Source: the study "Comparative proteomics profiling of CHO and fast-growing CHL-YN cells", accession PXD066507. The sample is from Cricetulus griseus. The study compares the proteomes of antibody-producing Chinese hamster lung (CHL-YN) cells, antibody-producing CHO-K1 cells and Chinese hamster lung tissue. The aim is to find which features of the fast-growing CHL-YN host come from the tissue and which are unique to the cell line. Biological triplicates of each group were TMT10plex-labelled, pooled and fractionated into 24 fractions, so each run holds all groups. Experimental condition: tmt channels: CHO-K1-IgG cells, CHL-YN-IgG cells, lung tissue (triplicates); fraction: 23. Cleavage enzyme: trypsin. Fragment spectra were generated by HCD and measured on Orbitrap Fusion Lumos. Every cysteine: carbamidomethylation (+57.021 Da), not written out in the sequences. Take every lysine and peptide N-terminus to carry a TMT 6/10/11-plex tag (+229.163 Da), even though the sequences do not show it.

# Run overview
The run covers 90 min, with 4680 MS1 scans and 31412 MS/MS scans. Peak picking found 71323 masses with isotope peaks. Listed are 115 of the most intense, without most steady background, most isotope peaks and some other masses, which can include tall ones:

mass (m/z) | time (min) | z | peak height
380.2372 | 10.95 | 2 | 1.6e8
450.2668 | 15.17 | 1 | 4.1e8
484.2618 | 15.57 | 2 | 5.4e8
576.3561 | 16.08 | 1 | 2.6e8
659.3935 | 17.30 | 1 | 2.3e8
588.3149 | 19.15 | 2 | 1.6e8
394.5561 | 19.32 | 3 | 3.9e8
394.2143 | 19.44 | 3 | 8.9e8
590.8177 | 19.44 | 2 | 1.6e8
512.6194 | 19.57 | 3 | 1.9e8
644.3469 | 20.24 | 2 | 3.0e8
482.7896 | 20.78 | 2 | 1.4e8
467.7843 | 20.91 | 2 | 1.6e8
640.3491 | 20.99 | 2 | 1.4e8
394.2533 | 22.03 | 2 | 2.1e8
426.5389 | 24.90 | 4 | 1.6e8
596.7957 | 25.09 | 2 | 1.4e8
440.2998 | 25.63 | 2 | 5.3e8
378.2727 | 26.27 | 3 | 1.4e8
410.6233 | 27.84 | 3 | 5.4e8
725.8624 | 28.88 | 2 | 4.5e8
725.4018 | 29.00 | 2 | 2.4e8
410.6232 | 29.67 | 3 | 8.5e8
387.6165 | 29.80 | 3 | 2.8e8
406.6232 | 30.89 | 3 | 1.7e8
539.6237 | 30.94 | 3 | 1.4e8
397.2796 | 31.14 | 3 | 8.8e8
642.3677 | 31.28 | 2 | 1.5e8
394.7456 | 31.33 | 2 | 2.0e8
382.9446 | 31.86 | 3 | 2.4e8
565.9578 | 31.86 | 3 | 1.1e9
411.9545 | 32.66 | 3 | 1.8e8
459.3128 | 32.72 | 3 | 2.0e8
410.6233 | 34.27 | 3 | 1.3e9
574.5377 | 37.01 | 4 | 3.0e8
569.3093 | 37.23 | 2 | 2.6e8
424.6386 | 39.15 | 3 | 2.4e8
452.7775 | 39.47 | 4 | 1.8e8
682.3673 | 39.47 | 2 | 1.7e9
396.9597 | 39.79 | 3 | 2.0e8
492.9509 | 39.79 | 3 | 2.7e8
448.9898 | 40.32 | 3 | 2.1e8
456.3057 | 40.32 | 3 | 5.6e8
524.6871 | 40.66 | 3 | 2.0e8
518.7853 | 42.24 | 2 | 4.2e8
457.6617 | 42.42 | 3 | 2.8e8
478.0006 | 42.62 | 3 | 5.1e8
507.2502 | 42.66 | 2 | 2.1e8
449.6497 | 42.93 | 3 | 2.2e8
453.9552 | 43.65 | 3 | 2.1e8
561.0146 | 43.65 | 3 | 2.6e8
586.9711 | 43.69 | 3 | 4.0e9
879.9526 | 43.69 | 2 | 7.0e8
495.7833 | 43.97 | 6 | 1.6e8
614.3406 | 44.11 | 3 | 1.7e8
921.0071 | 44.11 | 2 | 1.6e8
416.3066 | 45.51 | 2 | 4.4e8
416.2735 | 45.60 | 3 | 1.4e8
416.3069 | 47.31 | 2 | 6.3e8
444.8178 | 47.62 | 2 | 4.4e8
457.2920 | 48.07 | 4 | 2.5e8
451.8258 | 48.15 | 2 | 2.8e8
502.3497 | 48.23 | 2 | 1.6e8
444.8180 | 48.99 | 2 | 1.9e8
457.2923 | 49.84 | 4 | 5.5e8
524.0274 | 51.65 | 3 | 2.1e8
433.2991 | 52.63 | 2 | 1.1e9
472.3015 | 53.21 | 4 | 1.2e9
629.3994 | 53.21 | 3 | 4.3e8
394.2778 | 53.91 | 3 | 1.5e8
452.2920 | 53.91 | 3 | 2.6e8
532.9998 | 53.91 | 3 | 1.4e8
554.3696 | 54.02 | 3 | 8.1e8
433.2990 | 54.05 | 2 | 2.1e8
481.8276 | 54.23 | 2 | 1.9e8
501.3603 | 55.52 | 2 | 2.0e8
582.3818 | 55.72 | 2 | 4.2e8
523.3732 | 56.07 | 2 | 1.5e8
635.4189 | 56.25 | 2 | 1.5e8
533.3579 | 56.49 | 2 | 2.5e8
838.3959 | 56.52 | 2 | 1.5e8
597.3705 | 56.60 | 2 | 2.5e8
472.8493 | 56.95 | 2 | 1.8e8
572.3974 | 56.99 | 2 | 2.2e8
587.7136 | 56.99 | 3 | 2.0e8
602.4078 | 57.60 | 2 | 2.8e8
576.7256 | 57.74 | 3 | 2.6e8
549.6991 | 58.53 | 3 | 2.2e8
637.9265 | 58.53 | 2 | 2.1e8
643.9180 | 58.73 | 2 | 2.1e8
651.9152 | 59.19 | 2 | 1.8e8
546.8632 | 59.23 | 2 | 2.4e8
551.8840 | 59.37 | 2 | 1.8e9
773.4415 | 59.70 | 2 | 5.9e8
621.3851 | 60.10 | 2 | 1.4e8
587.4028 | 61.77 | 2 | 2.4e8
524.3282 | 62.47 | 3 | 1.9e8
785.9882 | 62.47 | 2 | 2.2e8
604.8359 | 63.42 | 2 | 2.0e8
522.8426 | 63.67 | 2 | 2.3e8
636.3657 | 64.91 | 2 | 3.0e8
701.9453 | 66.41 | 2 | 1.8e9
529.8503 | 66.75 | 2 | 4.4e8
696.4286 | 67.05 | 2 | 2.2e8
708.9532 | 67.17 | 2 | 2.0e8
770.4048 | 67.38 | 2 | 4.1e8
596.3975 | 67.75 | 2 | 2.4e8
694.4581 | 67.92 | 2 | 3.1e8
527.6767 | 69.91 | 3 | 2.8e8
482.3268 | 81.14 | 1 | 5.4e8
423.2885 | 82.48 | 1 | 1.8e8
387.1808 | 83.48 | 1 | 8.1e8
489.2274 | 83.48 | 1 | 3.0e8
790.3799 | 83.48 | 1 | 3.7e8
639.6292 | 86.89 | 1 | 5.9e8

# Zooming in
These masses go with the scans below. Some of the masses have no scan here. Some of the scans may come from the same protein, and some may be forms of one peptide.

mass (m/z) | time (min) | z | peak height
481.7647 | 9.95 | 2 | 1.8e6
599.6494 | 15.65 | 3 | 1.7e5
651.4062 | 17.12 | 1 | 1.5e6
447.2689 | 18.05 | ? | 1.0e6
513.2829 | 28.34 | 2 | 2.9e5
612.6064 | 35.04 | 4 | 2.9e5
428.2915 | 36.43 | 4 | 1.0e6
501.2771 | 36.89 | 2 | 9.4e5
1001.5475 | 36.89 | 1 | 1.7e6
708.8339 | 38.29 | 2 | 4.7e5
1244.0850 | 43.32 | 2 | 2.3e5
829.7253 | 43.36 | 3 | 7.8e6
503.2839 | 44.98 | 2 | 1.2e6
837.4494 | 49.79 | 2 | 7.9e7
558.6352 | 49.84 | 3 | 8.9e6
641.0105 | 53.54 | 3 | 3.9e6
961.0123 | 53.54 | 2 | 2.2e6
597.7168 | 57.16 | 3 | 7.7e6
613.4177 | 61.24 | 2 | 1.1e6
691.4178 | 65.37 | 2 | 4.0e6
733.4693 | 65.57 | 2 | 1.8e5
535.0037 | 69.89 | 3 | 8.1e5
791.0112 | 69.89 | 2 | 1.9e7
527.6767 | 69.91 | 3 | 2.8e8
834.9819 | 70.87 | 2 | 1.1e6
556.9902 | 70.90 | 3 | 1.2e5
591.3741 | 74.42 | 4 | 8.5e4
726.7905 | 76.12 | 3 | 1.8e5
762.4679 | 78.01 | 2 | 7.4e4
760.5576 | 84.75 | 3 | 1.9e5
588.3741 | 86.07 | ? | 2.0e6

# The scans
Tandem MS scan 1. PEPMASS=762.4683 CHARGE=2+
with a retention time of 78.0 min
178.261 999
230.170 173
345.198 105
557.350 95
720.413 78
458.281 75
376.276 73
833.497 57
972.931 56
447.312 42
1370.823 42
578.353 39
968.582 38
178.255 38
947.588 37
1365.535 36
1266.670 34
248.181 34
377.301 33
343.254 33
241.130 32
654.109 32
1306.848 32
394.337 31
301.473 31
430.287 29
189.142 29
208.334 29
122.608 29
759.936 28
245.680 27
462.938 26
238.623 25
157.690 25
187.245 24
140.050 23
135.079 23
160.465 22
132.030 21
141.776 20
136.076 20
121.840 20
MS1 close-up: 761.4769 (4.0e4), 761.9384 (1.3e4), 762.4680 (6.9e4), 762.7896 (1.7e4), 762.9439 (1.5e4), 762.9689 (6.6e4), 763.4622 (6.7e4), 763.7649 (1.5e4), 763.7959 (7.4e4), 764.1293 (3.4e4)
Match: DLVYILMAK
Certainty: 0.99
Protein: Integrator complex subunit 8 (Ints8, A0A8C2LGR2)
Ion assignments:
- 230.170: cleaved tag
- 345.198: b1+
- 557.350: b3+
- 720.413: b4+
- 458.281: b2+
- 376.276: y1+
- 833.497: b5+
- 447.312: y2+
- 578.353: y3+
- 430.287: a2+
- 136.076: imm Y

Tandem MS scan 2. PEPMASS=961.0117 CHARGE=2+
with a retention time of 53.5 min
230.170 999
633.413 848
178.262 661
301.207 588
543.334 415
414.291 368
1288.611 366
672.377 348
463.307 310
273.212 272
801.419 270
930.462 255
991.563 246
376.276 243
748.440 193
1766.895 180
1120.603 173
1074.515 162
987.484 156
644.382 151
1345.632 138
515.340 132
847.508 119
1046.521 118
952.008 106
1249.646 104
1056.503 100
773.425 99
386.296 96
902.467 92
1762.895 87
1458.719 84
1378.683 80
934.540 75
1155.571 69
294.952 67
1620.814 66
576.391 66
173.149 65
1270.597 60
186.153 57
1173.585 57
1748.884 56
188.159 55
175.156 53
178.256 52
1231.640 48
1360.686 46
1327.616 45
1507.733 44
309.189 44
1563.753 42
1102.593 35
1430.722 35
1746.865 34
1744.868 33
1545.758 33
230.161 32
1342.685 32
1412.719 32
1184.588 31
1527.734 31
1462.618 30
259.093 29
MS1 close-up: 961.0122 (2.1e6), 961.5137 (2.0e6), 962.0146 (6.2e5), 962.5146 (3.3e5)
Match: ALEEEEGSVDGLSK
Certainty: 0.99
Protein: tRNA-dihydrouridine(16/17) synthase [NAD(P)(+)]-like (A0A8C2MVU8)
Ion assignments:
- 230.170: cleaved tag
- 633.413: y4+
- 301.207: b1+
- 543.334: b3+
- 414.291: b2+
- 1288.611: b10+
- 672.377: b4+
- 463.307: y2+
- 273.212: a1+
- 801.419: b5+
- 930.462: b6+
- 991.563: y8+
- 376.276: y1+
- 748.440: y5+
- 1120.603: y9+
- 1074.515: b8+
- 987.484: b7+
- 644.382: a4+
- 1345.632: b11+
- 515.340: a3+
- 847.508: y6+
- 1046.521: a8+
- 952.008: parent-H2O++
- 1249.646: y10+
- 1056.503: b8-H2O+
- 773.425: a5+
- 386.296: a2+
- 902.467: a6+
- 1458.719: b12+
- 1378.683: y11+
- 934.540: y7+
- 1155.571: b9-H2O+
- 1620.814: y13+
- 576.391: y3+
- 1270.597: b10-H2O+
- 1173.585: b9+
- 1231.640: y10-H2O+
- 1360.686: y11-H2O+
- 1327.616: b11-H2O+
- 1507.733: y12+
- 1102.593: y9-H2O+
- 1430.722: a12+
- 1545.758: b13+
- 1527.734: b13-H2O+
- 259.093: internal EE

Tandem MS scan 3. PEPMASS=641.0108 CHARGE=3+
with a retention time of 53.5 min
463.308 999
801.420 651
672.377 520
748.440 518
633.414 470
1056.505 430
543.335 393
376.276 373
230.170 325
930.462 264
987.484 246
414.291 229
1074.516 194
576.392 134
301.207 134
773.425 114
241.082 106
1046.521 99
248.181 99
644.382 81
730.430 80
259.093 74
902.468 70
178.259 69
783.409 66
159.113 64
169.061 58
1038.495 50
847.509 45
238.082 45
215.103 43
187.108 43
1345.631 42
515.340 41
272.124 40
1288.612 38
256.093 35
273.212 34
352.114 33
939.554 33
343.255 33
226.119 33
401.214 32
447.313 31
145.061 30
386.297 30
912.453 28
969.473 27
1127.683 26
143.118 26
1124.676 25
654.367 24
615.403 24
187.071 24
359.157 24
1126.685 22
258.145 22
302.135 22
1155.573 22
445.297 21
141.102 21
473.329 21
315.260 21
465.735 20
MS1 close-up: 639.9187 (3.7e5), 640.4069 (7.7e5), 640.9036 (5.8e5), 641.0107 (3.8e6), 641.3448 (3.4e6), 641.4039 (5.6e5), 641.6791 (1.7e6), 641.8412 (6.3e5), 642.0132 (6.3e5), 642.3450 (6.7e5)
Same neutral mass as scan 2, at another charge and at about the same time. The peaks in common include that scan's b10+, b11+, y1+, y2+, y3+, y4+, y5+ and y6+.
Match: ALEEEEGSVDGLSK
Certainty: 0.99
Protein: tRNA-dihydrouridine(16/17) synthase [NAD(P)(+)]-like (A0A8C2MVU8)
Ion assignments:
- 463.308: y2+
- 801.420: b5+
- 672.377: b4+
- 748.440: y5+
- 633.414: y4+
- 1056.505: b8-H2O+
- 543.335: b3+
- 376.276: y1+
- 230.170: cleaved tag
- 930.462: b6+
- 987.484: b7+
- 414.291: b2+
- 1074.516: b8+
- 576.392: y3+
- 301.207: b1+
- 773.425: a5+
- 241.082: internal EE-H2O
- 1046.521: a8+
- 644.382: a4+
- 730.430: y5-H2O+
- 259.093: internal EE
- 902.468: a6+
- 783.409: b5-H2O+
- 159.113: internal SV-CO
- 169.061: internal EG-H2O
- 847.509: y6+
- 215.103: internal VD
- 187.108: internal SV
- 1345.631: b11+
- 515.340: a3+
- 272.124: internal VDG
- 1288.612: b10+
- 273.212: a1+
- 145.061: internal GS
- 386.297: a2+
- 912.453: b6-H2O+
- 969.473: b7-H2O+
- 654.367: b4-H2O+
- 615.403: y4-H2O+
- 187.071: internal EG
- 359.157: internal GSVD
- 258.145: internal GLS
- 302.135: internal SVD
- 1155.573: b9-H2O+
- 445.297: y2-H2O+

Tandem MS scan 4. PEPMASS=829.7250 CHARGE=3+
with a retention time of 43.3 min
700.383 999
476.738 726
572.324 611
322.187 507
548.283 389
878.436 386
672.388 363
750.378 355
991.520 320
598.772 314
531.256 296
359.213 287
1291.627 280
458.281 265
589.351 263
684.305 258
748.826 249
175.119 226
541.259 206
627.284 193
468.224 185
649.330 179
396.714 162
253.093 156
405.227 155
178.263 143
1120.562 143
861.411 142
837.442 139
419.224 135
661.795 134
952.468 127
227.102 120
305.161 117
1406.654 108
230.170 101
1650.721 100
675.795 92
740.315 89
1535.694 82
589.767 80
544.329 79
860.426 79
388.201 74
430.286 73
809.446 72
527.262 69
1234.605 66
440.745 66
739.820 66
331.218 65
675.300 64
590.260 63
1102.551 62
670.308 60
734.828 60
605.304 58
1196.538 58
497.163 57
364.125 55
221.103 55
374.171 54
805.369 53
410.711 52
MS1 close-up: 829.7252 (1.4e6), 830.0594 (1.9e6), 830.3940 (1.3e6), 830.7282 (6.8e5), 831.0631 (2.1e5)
Match: EVNQHDEDGNELQTTPEFR
Certainty: 0.99
Protein: Protein CUSTOS (CUNH12orf43, A0A9J7FZM6)
Ion assignments:
- 700.383: b4+
- 476.738: b6++
- 572.324: b3+
- 322.187: y2+
- 548.283: y4+
- 878.436: y7+
- 672.388: a4+
- 750.378: y6+
- 991.520: y8+
- 598.772: b8++
- 531.256: y4-NH3+
- 359.213: b1+
- 1291.627: y11+
- 458.281: b2+
- 684.305: b10++
- 748.826: b11++
- 175.119: y1+
- 541.259: b7++
- 627.284: b9++
- 468.224: b6-NH3++
- 649.330: y5+
- 253.093: internal HD
- 1120.562: y9+
- 861.411: y7-NH3+
- 837.442: b5+
- 419.224: b5++
- 952.468: b6+
- 227.102: internal PE
- 305.161: y2-NH3+
- 1406.654: y12+
- 230.170: cleaved tag
- 1650.721: y14+
- 675.795: b10-NH3++
- 740.315: b11-NH3++
- 1535.694: y13+
- 589.767: b8-H2O++
- 544.329: a3+
- 860.426: y7-H2O+
- 430.286: a2+
- 809.446: a5+
- 1234.605: y10+
- 739.820: b11-H2O++
- 331.218: a1+
- 675.300: b10-H2O++
- 590.260: b8-NH3++
- 1102.551: y9-H2O+
- 1196.538: b8+
- 497.163: internal HDED
- 374.171: internal PEF
- 805.369: b12++
- 410.711: b5-NH3++

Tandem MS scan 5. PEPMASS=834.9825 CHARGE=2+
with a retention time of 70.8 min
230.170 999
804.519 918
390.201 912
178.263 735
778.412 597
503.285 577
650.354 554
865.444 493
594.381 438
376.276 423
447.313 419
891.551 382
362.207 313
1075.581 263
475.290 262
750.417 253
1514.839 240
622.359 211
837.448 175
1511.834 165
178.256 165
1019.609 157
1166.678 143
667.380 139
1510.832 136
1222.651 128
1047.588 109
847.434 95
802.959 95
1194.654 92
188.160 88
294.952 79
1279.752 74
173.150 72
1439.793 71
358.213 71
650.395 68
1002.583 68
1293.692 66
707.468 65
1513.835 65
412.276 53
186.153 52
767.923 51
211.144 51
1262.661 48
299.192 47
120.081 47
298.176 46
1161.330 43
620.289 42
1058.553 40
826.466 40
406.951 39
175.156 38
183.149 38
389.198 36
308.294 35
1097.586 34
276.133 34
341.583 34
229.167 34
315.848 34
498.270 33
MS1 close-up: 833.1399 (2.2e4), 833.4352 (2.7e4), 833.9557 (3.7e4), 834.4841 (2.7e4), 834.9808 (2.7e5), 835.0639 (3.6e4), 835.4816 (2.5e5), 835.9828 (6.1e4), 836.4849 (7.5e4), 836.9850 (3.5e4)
Match: CLFQSPLFAK
Certainty: 0.99
Protein: Histone-arginine methyltransferase CARM1 (Carm1, A0A8C2MYC8)
Ion assignments:
- 230.170: cleaved tag
- 804.519: y5+
- 390.201: b1+
- 778.412: b4+
- 503.285: b2+
- 650.354: b3+
- 865.444: b5+
- 594.381: y3+
- 376.276: y1+
- 447.313: y2+
- 891.551: y6+
- 362.207: a1+
- 1075.581: b7+
- 475.290: a2+
- 750.417: a4+
- 622.359: a3+
- 837.448: a5+
- 1019.609: y7+
- 1166.678: y8+
- 1222.651: b8+
- 1047.588: a7+
- 847.434: b5-H2O+
- 1194.654: a8+
- 1279.752: y9+
- 358.213: internal PLF
- 1002.583: y7-NH3+
- 1293.692: b9+
- 707.468: y4+
- 211.144: internal PL
- 120.081: imm F
- 298.176: internal SPL
- 1058.553: b7-NH3+
- 826.466: parent-NH3++
- 183.149: internal PL-CO
- 276.133: internal FQ

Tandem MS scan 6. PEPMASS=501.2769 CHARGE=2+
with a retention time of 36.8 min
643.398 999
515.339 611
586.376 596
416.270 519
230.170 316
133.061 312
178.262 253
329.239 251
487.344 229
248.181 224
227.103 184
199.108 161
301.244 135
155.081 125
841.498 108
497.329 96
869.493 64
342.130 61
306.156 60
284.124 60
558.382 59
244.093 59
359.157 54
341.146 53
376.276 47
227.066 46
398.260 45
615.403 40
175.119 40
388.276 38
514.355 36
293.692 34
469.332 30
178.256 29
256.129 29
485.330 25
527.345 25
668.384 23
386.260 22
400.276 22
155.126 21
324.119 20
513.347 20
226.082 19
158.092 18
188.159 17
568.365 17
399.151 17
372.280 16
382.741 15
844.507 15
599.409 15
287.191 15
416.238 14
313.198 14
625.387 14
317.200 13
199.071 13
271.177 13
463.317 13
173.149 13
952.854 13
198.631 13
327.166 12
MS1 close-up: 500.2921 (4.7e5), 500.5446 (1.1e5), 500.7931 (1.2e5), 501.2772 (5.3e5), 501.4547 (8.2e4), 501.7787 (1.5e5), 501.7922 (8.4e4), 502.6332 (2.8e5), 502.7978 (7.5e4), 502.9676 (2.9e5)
Match: VSVAGPEN
Certainty: 0.99
Protein: Protein CUSTOS (CUNH12orf43, A0A9J7FZM6)
Ion assignments:
- 643.398: b5+
- 515.339: b3+
- 586.376: b4+
- 416.270: b2+
- 230.170: cleaved tag
- 133.061: y1+
- 329.239: b1+
- 487.344: a3+
- 227.103: internal PE
- 199.108: internal PE-CO
- 301.244: a1+
- 155.081: internal GP
- 841.498: a7+
- 497.329: b3-H2O+
- 869.493: b7+
- 342.130: y3-NH3+
- 284.124: internal GPE
- 558.382: a4+
- 244.093: y2-H2O+
- 359.157: y3+
- 341.146: y3-H2O+
- 398.260: b2-H2O+
- 615.403: a5+
- 388.276: a2+
- 568.365: b4-H2O+
- 399.151: y4-NH3+
- 625.387: b5-H2O+

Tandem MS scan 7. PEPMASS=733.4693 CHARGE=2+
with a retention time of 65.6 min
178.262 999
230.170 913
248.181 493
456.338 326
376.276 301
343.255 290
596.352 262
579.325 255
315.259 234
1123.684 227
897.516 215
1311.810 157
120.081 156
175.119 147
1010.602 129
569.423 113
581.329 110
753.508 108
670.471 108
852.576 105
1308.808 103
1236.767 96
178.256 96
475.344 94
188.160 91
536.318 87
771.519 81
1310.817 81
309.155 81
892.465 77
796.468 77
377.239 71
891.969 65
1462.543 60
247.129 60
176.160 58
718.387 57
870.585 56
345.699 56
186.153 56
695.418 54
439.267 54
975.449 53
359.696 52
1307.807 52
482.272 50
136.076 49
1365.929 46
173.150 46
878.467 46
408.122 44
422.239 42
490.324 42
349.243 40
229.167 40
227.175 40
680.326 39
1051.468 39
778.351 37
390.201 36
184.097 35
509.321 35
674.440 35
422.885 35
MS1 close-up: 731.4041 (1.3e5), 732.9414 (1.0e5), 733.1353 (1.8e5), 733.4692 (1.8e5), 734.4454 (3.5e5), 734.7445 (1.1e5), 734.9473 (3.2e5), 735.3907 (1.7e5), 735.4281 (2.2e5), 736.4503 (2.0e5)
Match: ILITTVPPNLR
Certainty: 0.99
Protein: Interleukin enhancer-binding factor 2 (H671_1g1486, A0A061ILZ8)
Ion assignments:
- 230.170: cleaved tag
- 456.338: b2+
- 343.255: b1+
- 596.352: y5+
- 579.325: y5-NH3+
- 315.259: a1+
- 1123.684: y10+
- 897.516: y8+
- 175.119: y1+
- 1010.602: y9+
- 569.423: b3+
- 753.508: b5-H2O+
- 670.471: b4+
- 852.576: b6-H2O+
- 771.519: b5+
- 309.155: internal PPN
- 796.468: y7+
- 870.585: b6+
- 695.418: y6+
- 482.272: y4-NH3+
- 422.239: internal PPNL

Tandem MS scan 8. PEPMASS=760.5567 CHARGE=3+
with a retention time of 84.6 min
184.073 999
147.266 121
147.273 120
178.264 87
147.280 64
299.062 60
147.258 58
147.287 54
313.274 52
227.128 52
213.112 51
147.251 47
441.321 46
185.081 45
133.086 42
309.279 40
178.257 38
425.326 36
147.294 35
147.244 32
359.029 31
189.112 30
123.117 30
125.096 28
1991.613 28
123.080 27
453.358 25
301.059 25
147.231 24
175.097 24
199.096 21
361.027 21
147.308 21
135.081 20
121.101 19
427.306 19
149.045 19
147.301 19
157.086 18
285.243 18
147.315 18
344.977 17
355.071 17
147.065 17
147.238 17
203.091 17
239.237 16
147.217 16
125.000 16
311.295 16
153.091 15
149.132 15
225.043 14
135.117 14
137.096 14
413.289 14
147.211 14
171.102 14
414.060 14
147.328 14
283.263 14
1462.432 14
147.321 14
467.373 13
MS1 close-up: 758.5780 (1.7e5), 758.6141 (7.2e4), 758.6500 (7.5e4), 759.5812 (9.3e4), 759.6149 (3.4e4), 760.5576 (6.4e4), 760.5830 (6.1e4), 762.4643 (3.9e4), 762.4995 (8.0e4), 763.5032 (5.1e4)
Match: not identified

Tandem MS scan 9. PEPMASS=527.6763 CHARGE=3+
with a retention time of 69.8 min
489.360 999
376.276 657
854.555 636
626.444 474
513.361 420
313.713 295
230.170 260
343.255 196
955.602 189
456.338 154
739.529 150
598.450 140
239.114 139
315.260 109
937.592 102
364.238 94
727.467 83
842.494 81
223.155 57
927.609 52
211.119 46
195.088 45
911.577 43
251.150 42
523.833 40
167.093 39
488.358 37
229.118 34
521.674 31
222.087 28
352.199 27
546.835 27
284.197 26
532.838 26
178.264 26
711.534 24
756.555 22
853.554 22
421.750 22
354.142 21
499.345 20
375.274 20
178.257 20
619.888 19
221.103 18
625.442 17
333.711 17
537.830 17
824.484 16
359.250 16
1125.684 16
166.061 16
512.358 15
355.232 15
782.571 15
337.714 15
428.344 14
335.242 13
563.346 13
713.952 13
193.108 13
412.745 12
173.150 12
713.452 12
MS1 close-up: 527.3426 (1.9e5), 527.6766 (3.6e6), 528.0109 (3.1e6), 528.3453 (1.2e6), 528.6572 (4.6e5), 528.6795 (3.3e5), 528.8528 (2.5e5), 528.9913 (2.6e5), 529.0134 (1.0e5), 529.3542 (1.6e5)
Match: ILGLLDTHLK
Certainty: 0.99
Protein: Elongation factor 1-gamma (H671_3g9663, A0A061IC58)
Ion assignments:
- 489.360: y2+
- 376.276: y1+
- 854.555: b6+
- 626.444: b4+
- 513.361: b3+
- 313.713: y3++
- 230.170: cleaved tag
- 343.255: b1+
- 955.602: b7+
- 456.338: b2+
- 739.529: b5+
- 598.450: a4+
- 239.114: internal TH
- 315.260: a1+
- 937.592: b7-H2O+
- 364.238: y4++
- 727.467: y4+
- 842.494: y5+
- 223.155: internal HL-CO
- 927.609: a7+
- 211.119: internal TH-CO
- 251.150: internal HL
- 229.118: internal LD
- 521.674: parent-H2O+++
- 352.199: internal THL
- 546.835: b8++
- 284.197: internal LGL
- 711.534: a5+
- 421.750: y5++
- 354.142: internal DTH
- 619.888: y9++
- 221.103: internal TH-H2O
- 537.830: b8-H2O++
- 824.484: y5-H2O+
- 359.250: y1-NH3+
- 1125.684: y8+
- 355.232: y4-H2O++
- 428.344: a2+
- 563.346: y8++
- 412.745: y5-H2O++

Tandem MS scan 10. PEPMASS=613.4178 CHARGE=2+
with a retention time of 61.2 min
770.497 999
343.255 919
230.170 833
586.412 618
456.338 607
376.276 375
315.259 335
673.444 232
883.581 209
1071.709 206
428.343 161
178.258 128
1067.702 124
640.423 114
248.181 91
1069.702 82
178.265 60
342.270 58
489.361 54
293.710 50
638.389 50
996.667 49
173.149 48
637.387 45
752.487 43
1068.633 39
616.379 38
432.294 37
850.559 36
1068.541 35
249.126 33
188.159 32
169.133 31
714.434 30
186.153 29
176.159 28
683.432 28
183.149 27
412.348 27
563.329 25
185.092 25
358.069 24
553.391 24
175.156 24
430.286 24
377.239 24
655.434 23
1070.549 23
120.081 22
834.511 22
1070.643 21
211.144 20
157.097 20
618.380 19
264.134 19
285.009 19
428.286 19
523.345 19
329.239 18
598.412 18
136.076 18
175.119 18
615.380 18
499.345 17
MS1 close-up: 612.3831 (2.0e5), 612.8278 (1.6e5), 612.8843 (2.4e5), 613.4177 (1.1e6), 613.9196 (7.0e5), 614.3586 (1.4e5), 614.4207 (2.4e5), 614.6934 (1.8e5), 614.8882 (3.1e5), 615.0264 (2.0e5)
Match: LLPSPLK
Certainty: 0.99
Protein: Integrator complex subunit 9 (A0A8C2QPJ0)
Ion assignments:
- 770.497: y5+
- 343.255: b1+
- 230.170: cleaved tag
- 586.412: y3+
- 456.338: b2+
- 376.276: y1+
- 315.259: a1+
- 673.444: y4+
- 883.581: y6+
- 428.343: a2+
- 640.423: b4+
- 489.361: y2+
- 752.487: y5-H2O+
- 850.559: b6+
- 183.149: internal LP-CO
- 185.092: internal PS
- 553.391: b3+
- 377.239: y5-NH3++
- 655.434: y4-H2O+
- 211.144: internal LP
- 157.097: internal PS-CO

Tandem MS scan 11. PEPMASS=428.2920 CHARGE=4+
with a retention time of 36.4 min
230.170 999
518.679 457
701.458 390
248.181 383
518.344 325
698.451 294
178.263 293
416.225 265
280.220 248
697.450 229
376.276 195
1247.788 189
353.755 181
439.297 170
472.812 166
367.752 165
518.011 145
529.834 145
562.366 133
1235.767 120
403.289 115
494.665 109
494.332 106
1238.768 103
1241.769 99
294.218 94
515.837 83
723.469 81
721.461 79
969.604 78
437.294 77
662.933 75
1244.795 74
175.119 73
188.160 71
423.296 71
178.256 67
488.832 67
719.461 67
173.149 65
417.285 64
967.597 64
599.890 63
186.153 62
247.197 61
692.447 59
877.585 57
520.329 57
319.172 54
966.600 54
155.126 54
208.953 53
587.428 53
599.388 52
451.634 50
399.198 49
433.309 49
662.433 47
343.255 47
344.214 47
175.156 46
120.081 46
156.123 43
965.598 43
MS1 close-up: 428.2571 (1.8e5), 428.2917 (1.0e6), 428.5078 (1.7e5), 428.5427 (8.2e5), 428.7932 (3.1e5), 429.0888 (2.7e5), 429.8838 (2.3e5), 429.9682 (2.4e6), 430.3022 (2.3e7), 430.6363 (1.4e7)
Match: KFVSGKK
Certainty: 0.90
Protein: Cytochrome b-c1 complex subunit 2, mitochondrial (LOC100750822, G3IGA2)
Ion assignments:
- 230.170: cleaved tag
- 376.276: y1+
- 439.297: y4++
- 367.752: b2++
- 562.366: y6++
- 294.218: b1++
- 488.832: y5++
- 417.285: b3++
- 877.585: y4+
- 587.428: b1+
- 120.081: imm F

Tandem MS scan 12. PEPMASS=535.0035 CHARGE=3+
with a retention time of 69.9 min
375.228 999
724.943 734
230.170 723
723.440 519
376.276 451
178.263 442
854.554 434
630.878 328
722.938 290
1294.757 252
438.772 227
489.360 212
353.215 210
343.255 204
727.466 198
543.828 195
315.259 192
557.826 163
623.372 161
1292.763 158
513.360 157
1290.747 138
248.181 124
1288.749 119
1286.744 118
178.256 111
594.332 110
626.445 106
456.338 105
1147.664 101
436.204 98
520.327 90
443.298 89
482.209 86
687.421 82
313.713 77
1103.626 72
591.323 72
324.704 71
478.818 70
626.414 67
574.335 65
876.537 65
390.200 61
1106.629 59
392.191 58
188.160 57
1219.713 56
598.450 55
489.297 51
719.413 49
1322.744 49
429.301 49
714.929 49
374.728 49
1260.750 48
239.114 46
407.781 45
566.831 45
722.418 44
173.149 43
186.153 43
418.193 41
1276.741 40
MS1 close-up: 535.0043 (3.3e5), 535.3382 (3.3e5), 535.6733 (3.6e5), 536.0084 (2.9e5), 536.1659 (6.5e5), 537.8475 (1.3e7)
Compared with scan 9, the neutral mass is about 21.98 Da heavier. Shared peaks include scan 9's b1+, b2+, b3+, b4+, y1+, y2+, y3++ and y4+. Moved by the same mass, divided by the ion's charge: that scan's b6+ to 876.537, b8++ to 557.826, y8+ to 1147.664, y8++ to 574.335, y9++ to 630.878.
Match: ILGLLDTHLK with a sodium ion in place of a proton (+21.982 Da); the site is not settled
Certainty: 0.90
Protein: Elongation factor 1-gamma (H671_3g9663, A0A061IC58)
Ion assignments:
- 230.170: cleaved tag
- 376.276: y1+
- 630.878: y9++
- 489.360: y2+
- 343.255: b1+
- 727.466: y4+
- 315.259: a1+
- 557.826: b8++
- 513.360: b3+
- 626.445: b4+
- 456.338: b2+
- 1147.664: y8+
- 313.713: y3++
- 626.414: y3+
- 574.335: y8++
- 876.537: b6+
- 598.450: a4+
- 1260.750: y9+

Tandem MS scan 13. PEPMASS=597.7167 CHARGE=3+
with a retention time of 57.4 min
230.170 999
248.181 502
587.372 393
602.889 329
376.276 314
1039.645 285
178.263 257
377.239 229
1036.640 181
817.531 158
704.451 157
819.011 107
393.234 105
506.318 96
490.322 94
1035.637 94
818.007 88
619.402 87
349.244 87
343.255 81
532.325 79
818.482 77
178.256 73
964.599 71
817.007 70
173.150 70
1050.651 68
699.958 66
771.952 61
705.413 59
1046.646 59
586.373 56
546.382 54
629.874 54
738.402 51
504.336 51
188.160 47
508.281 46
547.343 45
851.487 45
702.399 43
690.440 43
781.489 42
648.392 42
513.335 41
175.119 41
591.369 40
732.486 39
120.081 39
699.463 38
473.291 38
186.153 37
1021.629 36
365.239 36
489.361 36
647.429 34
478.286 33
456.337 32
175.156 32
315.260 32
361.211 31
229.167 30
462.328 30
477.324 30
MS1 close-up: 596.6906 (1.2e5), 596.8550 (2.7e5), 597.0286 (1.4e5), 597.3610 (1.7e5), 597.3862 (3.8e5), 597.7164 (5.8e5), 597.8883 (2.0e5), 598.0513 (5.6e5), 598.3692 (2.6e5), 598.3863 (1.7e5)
Match: YLILKDPNK
Certainty: 0.99
Protein: Eukaryotic translation initiation factor 3 subunit D (Eif3d, A0A061IEG5)
Ion assignments:
- 230.170: cleaved tag
- 587.372: y3+
- 602.889: b6++
- 376.276: y1+
- 393.234: b1+
- 506.318: b2+
- 490.322: y2+
- 619.402: b3+
- 699.958: y8++
- 586.373: internal LKD
- 702.399: y4+
- 732.486: b4+
- 699.463: internal ILKD
- 473.291: y2-NH3+
- 365.239: a1+

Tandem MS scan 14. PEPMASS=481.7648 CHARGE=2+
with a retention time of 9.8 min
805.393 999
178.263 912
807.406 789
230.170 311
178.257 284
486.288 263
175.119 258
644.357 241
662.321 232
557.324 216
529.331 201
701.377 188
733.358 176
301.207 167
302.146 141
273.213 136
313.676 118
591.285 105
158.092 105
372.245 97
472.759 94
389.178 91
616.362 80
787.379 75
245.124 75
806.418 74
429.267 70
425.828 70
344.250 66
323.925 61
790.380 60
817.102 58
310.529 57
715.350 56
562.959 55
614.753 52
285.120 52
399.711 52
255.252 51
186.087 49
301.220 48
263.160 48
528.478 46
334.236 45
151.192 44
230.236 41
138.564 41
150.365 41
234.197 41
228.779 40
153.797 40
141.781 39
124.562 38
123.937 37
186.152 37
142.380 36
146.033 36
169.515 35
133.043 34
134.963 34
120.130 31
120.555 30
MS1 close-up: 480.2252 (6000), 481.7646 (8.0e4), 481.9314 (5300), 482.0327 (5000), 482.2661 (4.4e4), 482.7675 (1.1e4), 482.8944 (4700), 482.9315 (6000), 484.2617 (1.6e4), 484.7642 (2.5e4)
Match: AAGGASGSR
Certainty: 0.99
Protein: Ras-interacting protein 1 (Rasip1, A0A9J7G4S1)
Ion assignments:
- 230.170: cleaved tag
- 486.288: b4+
- 175.119: y1+
- 644.357: b6+
- 662.321: y8+
- 557.324: b5+
- 529.331: a5+
- 701.377: b7+
- 301.207: b1+
- 302.146: y3-NH3+
- 273.213: a1+
- 591.285: y7+
- 158.092: y1-NH3+
- 372.245: b2+
- 472.759: parent-H2O++
- 389.178: y4-NH3+
- 616.362: a6+
- 245.124: y2-NH3+
- 429.267: b3+
- 344.250: a2+
- 186.087: internal AGG

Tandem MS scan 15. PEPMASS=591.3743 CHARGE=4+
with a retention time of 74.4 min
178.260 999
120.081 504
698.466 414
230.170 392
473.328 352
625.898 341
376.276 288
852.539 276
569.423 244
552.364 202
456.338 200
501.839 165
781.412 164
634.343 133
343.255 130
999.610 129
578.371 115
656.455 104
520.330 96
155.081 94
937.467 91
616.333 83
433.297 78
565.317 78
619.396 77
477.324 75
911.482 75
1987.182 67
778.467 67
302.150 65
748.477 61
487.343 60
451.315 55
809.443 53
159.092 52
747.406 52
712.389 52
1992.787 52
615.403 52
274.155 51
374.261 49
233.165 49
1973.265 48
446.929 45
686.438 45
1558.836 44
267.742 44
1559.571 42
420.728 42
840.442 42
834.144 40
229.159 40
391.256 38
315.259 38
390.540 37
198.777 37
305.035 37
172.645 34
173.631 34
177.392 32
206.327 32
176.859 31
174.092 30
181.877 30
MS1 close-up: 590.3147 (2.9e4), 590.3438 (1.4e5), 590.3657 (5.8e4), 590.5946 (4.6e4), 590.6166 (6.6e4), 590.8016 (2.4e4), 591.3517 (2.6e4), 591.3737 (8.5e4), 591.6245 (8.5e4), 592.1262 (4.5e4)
Match: ILIEPGFLFTTAKPK
Certainty: 0.99
Protein: Microtubule crosslinking factor 2 (A0A8C2LPY2)
Ion assignments:
- 120.081: imm F
- 698.466: b4+
- 230.170: cleaved tag
- 473.328: y2+
- 625.898: y7++
- 376.276: y1+
- 852.539: b6+
- 569.423: b3+
- 552.364: y6++
- 456.338: b2+
- 501.839: y5++
- 343.255: b1+
- 999.610: b7+
- 155.081: internal PG
- 302.150: internal PGF
- 451.315: y4++
- 315.259: a1+
Probable second peptide in the scan: TSFFQALGITTK/3 at m/z 591.35, with y2+ 477.324, b3+ 565.317, y3+ 578.371, b4+ 712.389, y5+ 748.477, b5+ 840.442, b6+ 911.482

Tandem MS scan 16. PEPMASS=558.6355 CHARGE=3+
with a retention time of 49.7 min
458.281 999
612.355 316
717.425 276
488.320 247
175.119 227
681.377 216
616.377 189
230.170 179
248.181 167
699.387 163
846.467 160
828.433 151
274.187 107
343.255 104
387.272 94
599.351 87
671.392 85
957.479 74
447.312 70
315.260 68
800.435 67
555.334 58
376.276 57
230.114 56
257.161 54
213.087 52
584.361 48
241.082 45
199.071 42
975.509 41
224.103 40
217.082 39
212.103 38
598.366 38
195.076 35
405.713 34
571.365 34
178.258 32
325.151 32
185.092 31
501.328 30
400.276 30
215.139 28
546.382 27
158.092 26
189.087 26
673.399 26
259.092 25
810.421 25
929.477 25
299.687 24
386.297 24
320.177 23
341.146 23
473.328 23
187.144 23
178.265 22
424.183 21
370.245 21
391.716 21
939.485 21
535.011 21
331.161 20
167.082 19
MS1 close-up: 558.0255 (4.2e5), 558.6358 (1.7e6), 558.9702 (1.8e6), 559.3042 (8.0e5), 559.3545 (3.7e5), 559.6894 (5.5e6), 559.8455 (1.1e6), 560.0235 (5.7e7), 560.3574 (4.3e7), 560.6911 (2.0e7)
Match: LDPGSEETQTLVR
Certainty: 0.99
Protein: Elongation factor 1-gamma (H671_3g9663, A0A061IC58)
Ion assignments:
- 458.281: b2+
- 612.355: b4+
- 717.425: y6+
- 488.320: y4+
- 175.119: y1+
- 681.377: b5-H2O+
- 616.377: y5+
- 230.170: cleaved tag
- 699.387: b5+
- 846.467: y7+
- 828.433: b6+
- 274.187: y2+
- 343.255: b1+
- 387.272: y3+
- 599.351: y5-NH3+
- 671.392: a5+
- 957.479: b7+
- 315.260: a1+
- 800.435: a6+
- 555.334: b3+
- 230.114: internal TQ
- 257.161: y2-NH3+
- 213.087: internal DP
- 584.361: a4+
- 241.082: internal EE-H2O
- 199.071: internal SE-H2O
- 975.509: y8+
- 217.082: internal SE
- 212.103: internal TQ-H2O
- 598.366: y5-H2O+
- 185.092: internal DP-CO
- 215.139: internal TL
- 158.092: y1-NH3+
- 189.087: internal SE-CO
- 259.092: internal EE
- 810.421: b6-H2O+
- 929.477: a7+
- 299.687: y5-H2O++
- 187.144: internal TL-CO
- 370.245: y3-NH3+
- 331.161: internal TQT

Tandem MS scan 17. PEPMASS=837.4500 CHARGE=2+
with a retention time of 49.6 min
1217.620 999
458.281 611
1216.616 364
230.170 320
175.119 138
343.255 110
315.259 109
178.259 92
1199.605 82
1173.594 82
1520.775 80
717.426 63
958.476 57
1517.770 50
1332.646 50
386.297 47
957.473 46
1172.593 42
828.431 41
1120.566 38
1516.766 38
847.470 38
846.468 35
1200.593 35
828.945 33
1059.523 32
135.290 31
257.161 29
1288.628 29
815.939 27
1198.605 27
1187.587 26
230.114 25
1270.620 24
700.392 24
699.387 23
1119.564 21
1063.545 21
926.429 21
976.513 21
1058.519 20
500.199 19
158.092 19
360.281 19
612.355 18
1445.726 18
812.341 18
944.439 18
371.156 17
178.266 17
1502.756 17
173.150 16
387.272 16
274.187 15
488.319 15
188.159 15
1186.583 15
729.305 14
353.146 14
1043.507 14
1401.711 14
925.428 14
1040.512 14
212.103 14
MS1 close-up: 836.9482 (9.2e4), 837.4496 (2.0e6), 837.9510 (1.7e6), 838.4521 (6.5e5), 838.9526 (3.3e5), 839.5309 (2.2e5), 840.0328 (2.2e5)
Same neutral mass as scan 16, at another charge and at about the same time. Recurring here: that scan's b6+, b7+, y1+, y2+, y3+, y4+, y6+ and y7+.
Match: LDPGSEETQTLVR
Certainty: 0.99
Protein: Elongation factor 1-gamma (H671_3g9663, A0A061IC58)
Ion assignments:
- 458.281: b2+
- 1216.616: y11+
- 230.170: cleaved tag
- 175.119: y1+
- 343.255: b1+
- 315.259: a1+
- 717.426: y6+
- 958.476: y8-NH3+
- 957.473: b7+
- 828.431: b6+
- 847.470: y7+ M+1
- 846.468: y7+
- 257.161: y2-NH3+
- 1198.605: y11-H2O+
- 230.114: internal TQ
- 700.392: y6-NH3+
- 699.387: b5+
- 1119.564: y10+
- 1058.519: b8+
- 500.199: internal PGSEE
- 158.092: y1-NH3+
- 612.355: b4+
- 371.156: internal PGSE
- 387.272: y3+
- 274.187: y2+
- 488.319: y4+
- 1186.583: b9+
- 1040.512: b8-H2O+
- 212.103: internal TQ-H2O

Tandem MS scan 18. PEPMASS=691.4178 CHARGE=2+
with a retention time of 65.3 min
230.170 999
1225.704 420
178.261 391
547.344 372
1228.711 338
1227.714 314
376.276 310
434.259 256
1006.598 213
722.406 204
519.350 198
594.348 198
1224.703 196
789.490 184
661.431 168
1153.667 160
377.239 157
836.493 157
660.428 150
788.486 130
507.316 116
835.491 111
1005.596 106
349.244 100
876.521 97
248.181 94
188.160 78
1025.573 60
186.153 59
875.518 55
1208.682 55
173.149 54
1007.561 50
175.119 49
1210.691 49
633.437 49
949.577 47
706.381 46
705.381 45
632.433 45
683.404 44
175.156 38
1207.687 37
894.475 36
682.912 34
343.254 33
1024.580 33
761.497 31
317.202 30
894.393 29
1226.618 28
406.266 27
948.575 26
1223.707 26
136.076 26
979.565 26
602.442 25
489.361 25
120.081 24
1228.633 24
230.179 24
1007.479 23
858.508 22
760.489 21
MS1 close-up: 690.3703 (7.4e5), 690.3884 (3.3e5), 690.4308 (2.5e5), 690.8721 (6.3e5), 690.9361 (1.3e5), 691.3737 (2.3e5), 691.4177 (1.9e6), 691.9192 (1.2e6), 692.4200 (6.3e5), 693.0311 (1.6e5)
Match: FGLIQSMK
Certainty: 0.99
Protein: IST1 homolog (Ist1, A0A9J7K738)
Ion assignments:
- 230.170: cleaved tag
- 547.344: b3+
- 376.276: y1+
- 434.259: b2+
- 722.406: y4+
- 519.350: a3+
- 594.348: y3+
- 377.239: b1+
- 660.428: b4+
- 788.486: b5+
- 507.316: y2+
- 835.491: y5+
- 1005.596: y7+
- 349.244: a1+
- 875.518: b6+
- 705.381: y4-NH3+
- 632.433: a4+
- 406.266: a2+
- 948.575: y6+
- 120.081: imm F
- 760.489: a5+

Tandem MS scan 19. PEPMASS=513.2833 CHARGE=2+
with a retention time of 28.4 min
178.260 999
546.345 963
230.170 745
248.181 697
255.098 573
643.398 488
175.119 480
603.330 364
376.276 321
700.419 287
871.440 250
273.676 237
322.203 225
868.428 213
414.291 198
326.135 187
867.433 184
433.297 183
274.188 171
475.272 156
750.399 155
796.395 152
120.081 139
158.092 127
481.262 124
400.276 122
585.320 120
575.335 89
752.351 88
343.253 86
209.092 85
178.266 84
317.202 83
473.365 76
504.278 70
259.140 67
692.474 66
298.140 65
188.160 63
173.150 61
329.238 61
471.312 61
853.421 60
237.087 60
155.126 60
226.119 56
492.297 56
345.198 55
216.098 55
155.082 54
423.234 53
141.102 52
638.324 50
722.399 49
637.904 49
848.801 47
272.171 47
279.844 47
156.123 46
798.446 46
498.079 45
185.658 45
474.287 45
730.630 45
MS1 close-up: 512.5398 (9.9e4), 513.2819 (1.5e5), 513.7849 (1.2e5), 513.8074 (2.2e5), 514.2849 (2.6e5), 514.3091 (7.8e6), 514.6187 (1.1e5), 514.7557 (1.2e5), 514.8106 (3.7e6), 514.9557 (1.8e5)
Match: SASQFTR
Certainty: 0.98
Protein: G protein-coupled receptor associated sorting protein 1 (Gprasp1, A0A061HZ73)
Ion assignments:
- 230.170: cleaved tag
- 175.119: y1+
- 603.330: b4+
- 475.272: b3+
- 750.399: b5+
- 120.081: imm F
- 158.092: y1-NH3+
- 585.320: b4-H2O+
- 575.335: a4+
- 317.202: b1+
- 504.278: parent-H2O++
- 259.140: y2-NH3+
- 423.234: y3+
- 638.324: y5+
- 722.399: a5+

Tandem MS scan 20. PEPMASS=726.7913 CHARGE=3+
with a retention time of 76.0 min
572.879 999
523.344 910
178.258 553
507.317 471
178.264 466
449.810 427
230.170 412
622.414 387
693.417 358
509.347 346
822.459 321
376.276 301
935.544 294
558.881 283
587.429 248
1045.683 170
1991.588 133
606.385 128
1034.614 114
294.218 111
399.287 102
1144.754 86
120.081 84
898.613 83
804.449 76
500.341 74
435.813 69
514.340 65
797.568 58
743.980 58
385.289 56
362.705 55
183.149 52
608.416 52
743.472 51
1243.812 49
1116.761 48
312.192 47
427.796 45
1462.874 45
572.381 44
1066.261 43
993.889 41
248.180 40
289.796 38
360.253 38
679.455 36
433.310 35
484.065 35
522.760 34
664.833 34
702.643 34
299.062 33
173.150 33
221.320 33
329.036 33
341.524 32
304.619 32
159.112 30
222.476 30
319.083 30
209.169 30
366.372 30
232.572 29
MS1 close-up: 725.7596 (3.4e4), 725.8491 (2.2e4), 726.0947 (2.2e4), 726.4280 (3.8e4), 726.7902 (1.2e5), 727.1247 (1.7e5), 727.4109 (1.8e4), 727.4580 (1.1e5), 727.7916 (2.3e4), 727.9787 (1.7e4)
Match: KPITFVVLESVMK
Certainty: 0.99
Protein: U6 small nuclear RNA (adenine-(43)-N(6))-methyltransferase (Mettl16, G3HVB9)
Ion assignments:
- 572.879: b6++
- 523.344: b5++
- 507.317: y2+
- 449.810: b4++
- 230.170: cleaved tag
- 622.414: b7++
- 693.417: y4+
- 822.459: y5+
- 376.276: y1+
- 935.544: y6+
- 587.429: b1+
- 1045.683: b5+
- 606.385: y3+
- 1034.614: y7+
- 294.218: b1++
- 399.287: b3++
- 1144.754: b6+
- 120.081: imm F
- 898.613: b4+
- 804.449: y5-H2O+
- 514.340: b5-H2O++
- 797.568: b3+
- 743.980: b9++ M+1
- 743.472: b9++
- 1243.812: b7+
- 1116.761: a6+
- 312.192: internal PIT

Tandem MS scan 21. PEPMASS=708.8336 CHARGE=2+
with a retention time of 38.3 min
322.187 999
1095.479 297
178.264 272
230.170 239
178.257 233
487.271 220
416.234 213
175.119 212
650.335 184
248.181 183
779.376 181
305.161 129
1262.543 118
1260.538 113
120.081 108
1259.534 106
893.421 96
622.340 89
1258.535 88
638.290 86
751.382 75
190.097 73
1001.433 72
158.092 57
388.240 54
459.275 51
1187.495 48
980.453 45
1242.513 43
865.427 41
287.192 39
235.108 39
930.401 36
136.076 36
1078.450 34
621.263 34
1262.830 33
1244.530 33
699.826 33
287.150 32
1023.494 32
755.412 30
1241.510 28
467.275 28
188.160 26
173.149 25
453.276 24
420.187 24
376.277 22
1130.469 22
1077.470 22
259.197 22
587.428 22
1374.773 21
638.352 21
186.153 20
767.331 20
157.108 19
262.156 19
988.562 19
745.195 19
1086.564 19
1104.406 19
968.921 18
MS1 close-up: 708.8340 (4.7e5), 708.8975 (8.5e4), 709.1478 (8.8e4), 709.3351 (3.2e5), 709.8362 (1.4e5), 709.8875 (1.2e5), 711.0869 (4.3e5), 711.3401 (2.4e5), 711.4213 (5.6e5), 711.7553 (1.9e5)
Match: GEAYENSDFR
Certainty: 0.99
Protein: G protein-coupled receptor associated sorting protein 1 (Gprasp1, A0A061HZ73)
Ion assignments:
- 322.187: y2+
- 1095.479: b8+
- 230.170: cleaved tag
- 487.271: b3+
- 416.234: b2+
- 175.119: y1+
- 650.335: b4+
- 779.376: b5+
- 305.161: y2-NH3+
- 120.081: imm F
- 893.421: b6+
- 622.340: a4+
- 638.290: y5+
- 751.382: a5+
- 1001.433: y8+
- 158.092: y1-NH3+
- 388.240: a2+
- 459.275: a3+
- 980.453: b7+
- 865.427: a6+
- 287.192: b1+
- 235.108: internal AY
- 930.401: y7+
- 136.076: imm Y
- 1078.450: b8-NH3+
- 621.263: y5-NH3+
- 699.826: parent-H2O++
- 420.187: y3-NH3+
- 1130.469: y9+
- 1077.470: b8-H2O+
- 259.197: a1+
- 767.331: y6+
- 157.108: y1-H2O+

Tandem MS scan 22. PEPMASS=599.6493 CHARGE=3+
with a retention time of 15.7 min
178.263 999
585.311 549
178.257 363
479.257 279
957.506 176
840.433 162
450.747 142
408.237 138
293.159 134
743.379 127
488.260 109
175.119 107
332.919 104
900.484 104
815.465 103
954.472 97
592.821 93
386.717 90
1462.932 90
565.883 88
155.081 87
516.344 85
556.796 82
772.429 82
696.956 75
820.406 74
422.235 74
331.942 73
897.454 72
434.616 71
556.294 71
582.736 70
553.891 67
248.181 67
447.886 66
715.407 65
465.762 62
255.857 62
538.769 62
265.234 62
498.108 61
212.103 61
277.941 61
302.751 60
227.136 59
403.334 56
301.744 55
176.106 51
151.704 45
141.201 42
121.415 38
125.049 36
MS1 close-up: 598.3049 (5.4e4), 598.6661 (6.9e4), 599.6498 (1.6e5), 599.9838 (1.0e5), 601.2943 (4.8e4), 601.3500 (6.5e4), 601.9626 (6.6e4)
Match: RGSGAGGAGGPGTPGGAQR
Certainty: 0.99
Protein: Ras-interacting protein 1 (Rasip1, A0A9J7G4S1)
Ion assignments:
- 585.311: y6+
- 479.257: b10++
- 957.506: b10+
- 840.433: y9+
- 450.747: b9++
- 293.159: y6++
- 743.379: y8+
- 488.260: y5+
- 175.119: y1+
- 900.484: b9+
- 954.472: y11+
- 386.717: b7++
- 556.796: b12++ M+1
- 772.429: b7+
- 422.235: b8++
- 897.454: y10+
- 556.294: b12++
- 715.407: b6+
- 212.103: internal GGP

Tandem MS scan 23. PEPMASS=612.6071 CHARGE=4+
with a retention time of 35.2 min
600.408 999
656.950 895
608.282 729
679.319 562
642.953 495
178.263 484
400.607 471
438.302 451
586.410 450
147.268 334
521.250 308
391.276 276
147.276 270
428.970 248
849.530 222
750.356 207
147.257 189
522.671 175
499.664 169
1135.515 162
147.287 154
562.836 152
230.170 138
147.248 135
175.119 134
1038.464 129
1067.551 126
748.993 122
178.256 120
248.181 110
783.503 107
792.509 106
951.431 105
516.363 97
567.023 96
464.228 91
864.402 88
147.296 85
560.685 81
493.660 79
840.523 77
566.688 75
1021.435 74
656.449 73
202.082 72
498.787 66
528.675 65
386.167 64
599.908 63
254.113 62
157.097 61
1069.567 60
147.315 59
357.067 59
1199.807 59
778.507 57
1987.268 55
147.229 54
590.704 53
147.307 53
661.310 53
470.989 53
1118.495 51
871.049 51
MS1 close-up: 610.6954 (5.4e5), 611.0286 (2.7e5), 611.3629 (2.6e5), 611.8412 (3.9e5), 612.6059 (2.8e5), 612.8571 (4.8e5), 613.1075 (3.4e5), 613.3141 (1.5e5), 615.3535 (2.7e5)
Match: KKSPAIPSSNAASGGMTR
Certainty: 0.99
Protein: MAP/microtubule affinity-regulating kinase 3 (Mark3, A0A9J7JRJ8)
Ion assignments:
- 600.408: b5++
- 656.950: b6++
- 608.282: y6+
- 679.319: y7+
- 400.607: b5+++
- 438.302: b6+++
- 521.250: y5+
- 849.530: b10++
- 750.356: y8+
- 499.664: b8+++
- 1135.515: y12+
- 230.170: cleaved tag
- 175.119: y1+
- 1038.464: y11+
- 748.993: b8++
- 783.503: b9-H2O++
- 792.509: b9++
- 951.431: y10+
- 516.363: b3++
- 567.023: b10+++ M+1
- 464.228: y4+
- 864.402: y9+
- 840.523: b10-H2O++
- 566.688: b10+++
- 1021.435: y11-NH3+
- 202.082: internal SN
- 528.675: b9+++
- 386.167: internal PSSN
- 1199.807: b5+
- 661.310: y7-H2O+
- 1118.495: y12-NH3+

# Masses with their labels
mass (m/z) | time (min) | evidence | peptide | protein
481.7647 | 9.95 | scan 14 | AAGGASGSR | Rasip1
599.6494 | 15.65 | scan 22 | RGSGAGGAGGPGTPGGAQR | Rasip1
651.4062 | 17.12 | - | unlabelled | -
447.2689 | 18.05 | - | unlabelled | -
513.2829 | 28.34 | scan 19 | SASQFTR | Gprasp1
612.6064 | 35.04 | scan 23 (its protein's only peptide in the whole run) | KKSPAIPSSNAASGGMTR | Mark3 (rests on one peptide)
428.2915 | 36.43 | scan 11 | KFVSGKK | Cytochrome b-c1 complex subunit 2, mitochondrial (G3IGA2)
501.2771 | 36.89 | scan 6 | VSVAGPEN | CUNH12orf43
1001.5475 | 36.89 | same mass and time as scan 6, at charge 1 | VSVAGPEN | CUNH12orf43
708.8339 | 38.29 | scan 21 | GEAYENSDFR | Gprasp1
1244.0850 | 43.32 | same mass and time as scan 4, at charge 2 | EVNQHDEDGNELQTTPEFR | CUNH12orf43
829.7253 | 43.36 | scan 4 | EVNQHDEDGNELQTTPEFR | CUNH12orf43
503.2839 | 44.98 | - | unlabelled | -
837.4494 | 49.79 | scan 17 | LDPGSEETQTLVR | Elongation factor 1-gamma (A0A061IC58)
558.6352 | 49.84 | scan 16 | LDPGSEETQTLVR | Elongation factor 1-gamma (A0A061IC58)
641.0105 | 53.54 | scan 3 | ALEEEEGSVDGLSK | tRNA-dihydrouridine(16/17) synthase [NAD(P)(+)]-like (A0A8C2MVU8)
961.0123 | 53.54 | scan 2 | ALEEEEGSVDGLSK | tRNA-dihydrouridine(16/17) synthase [NAD(P)(+)]-like (A0A8C2MVU8)
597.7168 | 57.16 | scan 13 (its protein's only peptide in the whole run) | YLILKDPNK | Eif3d (rests on one peptide)
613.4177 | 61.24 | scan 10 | LLPSPLK | Integrator complex subunit 9 (A0A8C2QPJ0)
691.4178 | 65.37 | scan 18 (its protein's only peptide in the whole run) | FGLIQSMK | Ist1 (rests on one peptide)
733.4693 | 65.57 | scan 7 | ILITTVPPNLR | Interleukin enhancer-binding factor 2 (A0A061ILZ8)
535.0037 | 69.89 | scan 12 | ILGLLDTHLK with a sodium ion in place of a proton (+21.982 Da) (unlocalised) | Elongation factor 1-gamma (A0A061IC58)
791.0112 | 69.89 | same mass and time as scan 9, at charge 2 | ILGLLDTHLK | Elongation factor 1-gamma (A0A061IC58)
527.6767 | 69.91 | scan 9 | ILGLLDTHLK | Elongation factor 1-gamma (A0A061IC58)
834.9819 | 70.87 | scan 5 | CLFQSPLFAK | Carm1
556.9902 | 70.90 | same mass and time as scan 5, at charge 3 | CLFQSPLFAK | Carm1
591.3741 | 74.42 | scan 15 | ILIEPGFLFTTAKPK | Microtubule crosslinking factor 2 (A0A8C2LPY2)
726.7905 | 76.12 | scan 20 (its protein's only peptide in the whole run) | KPITFVVLESVMK | Mettl16 (rests on one peptide)
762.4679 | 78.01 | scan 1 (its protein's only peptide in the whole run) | DLVYILMAK | Ints8 (rests on one peptide)
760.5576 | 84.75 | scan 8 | unlabelled | -
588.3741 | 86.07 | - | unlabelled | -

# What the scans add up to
- Scans 4 and 6: 2 peptides of Protein CUSTOS (CUNH12orf43, A0A9J7FZM6). These scans cover residues 67-85 and 255-262 of its 262 residues.
- Scans 9, 12, 16 and 17: 2 peptides of Elongation factor 1-gamma (H671_3g9663, A0A061IC58). These scans cover residues 151-160 and 415-427 of its 450 residues.
- Scans 14 and 22: 2 peptides of Ras-interacting protein 1 (Rasip1, A0A9J7G4S1). These scans cover residues 77-85 and 94-112 of its 959 residues.
- Scans 19 and 21: 2 peptides of G protein-coupled receptor associated sorting protein 1 (Gprasp1, A0A061HZ73). These scans cover residues 185-194 and 1105-1111 of its 1314 residues.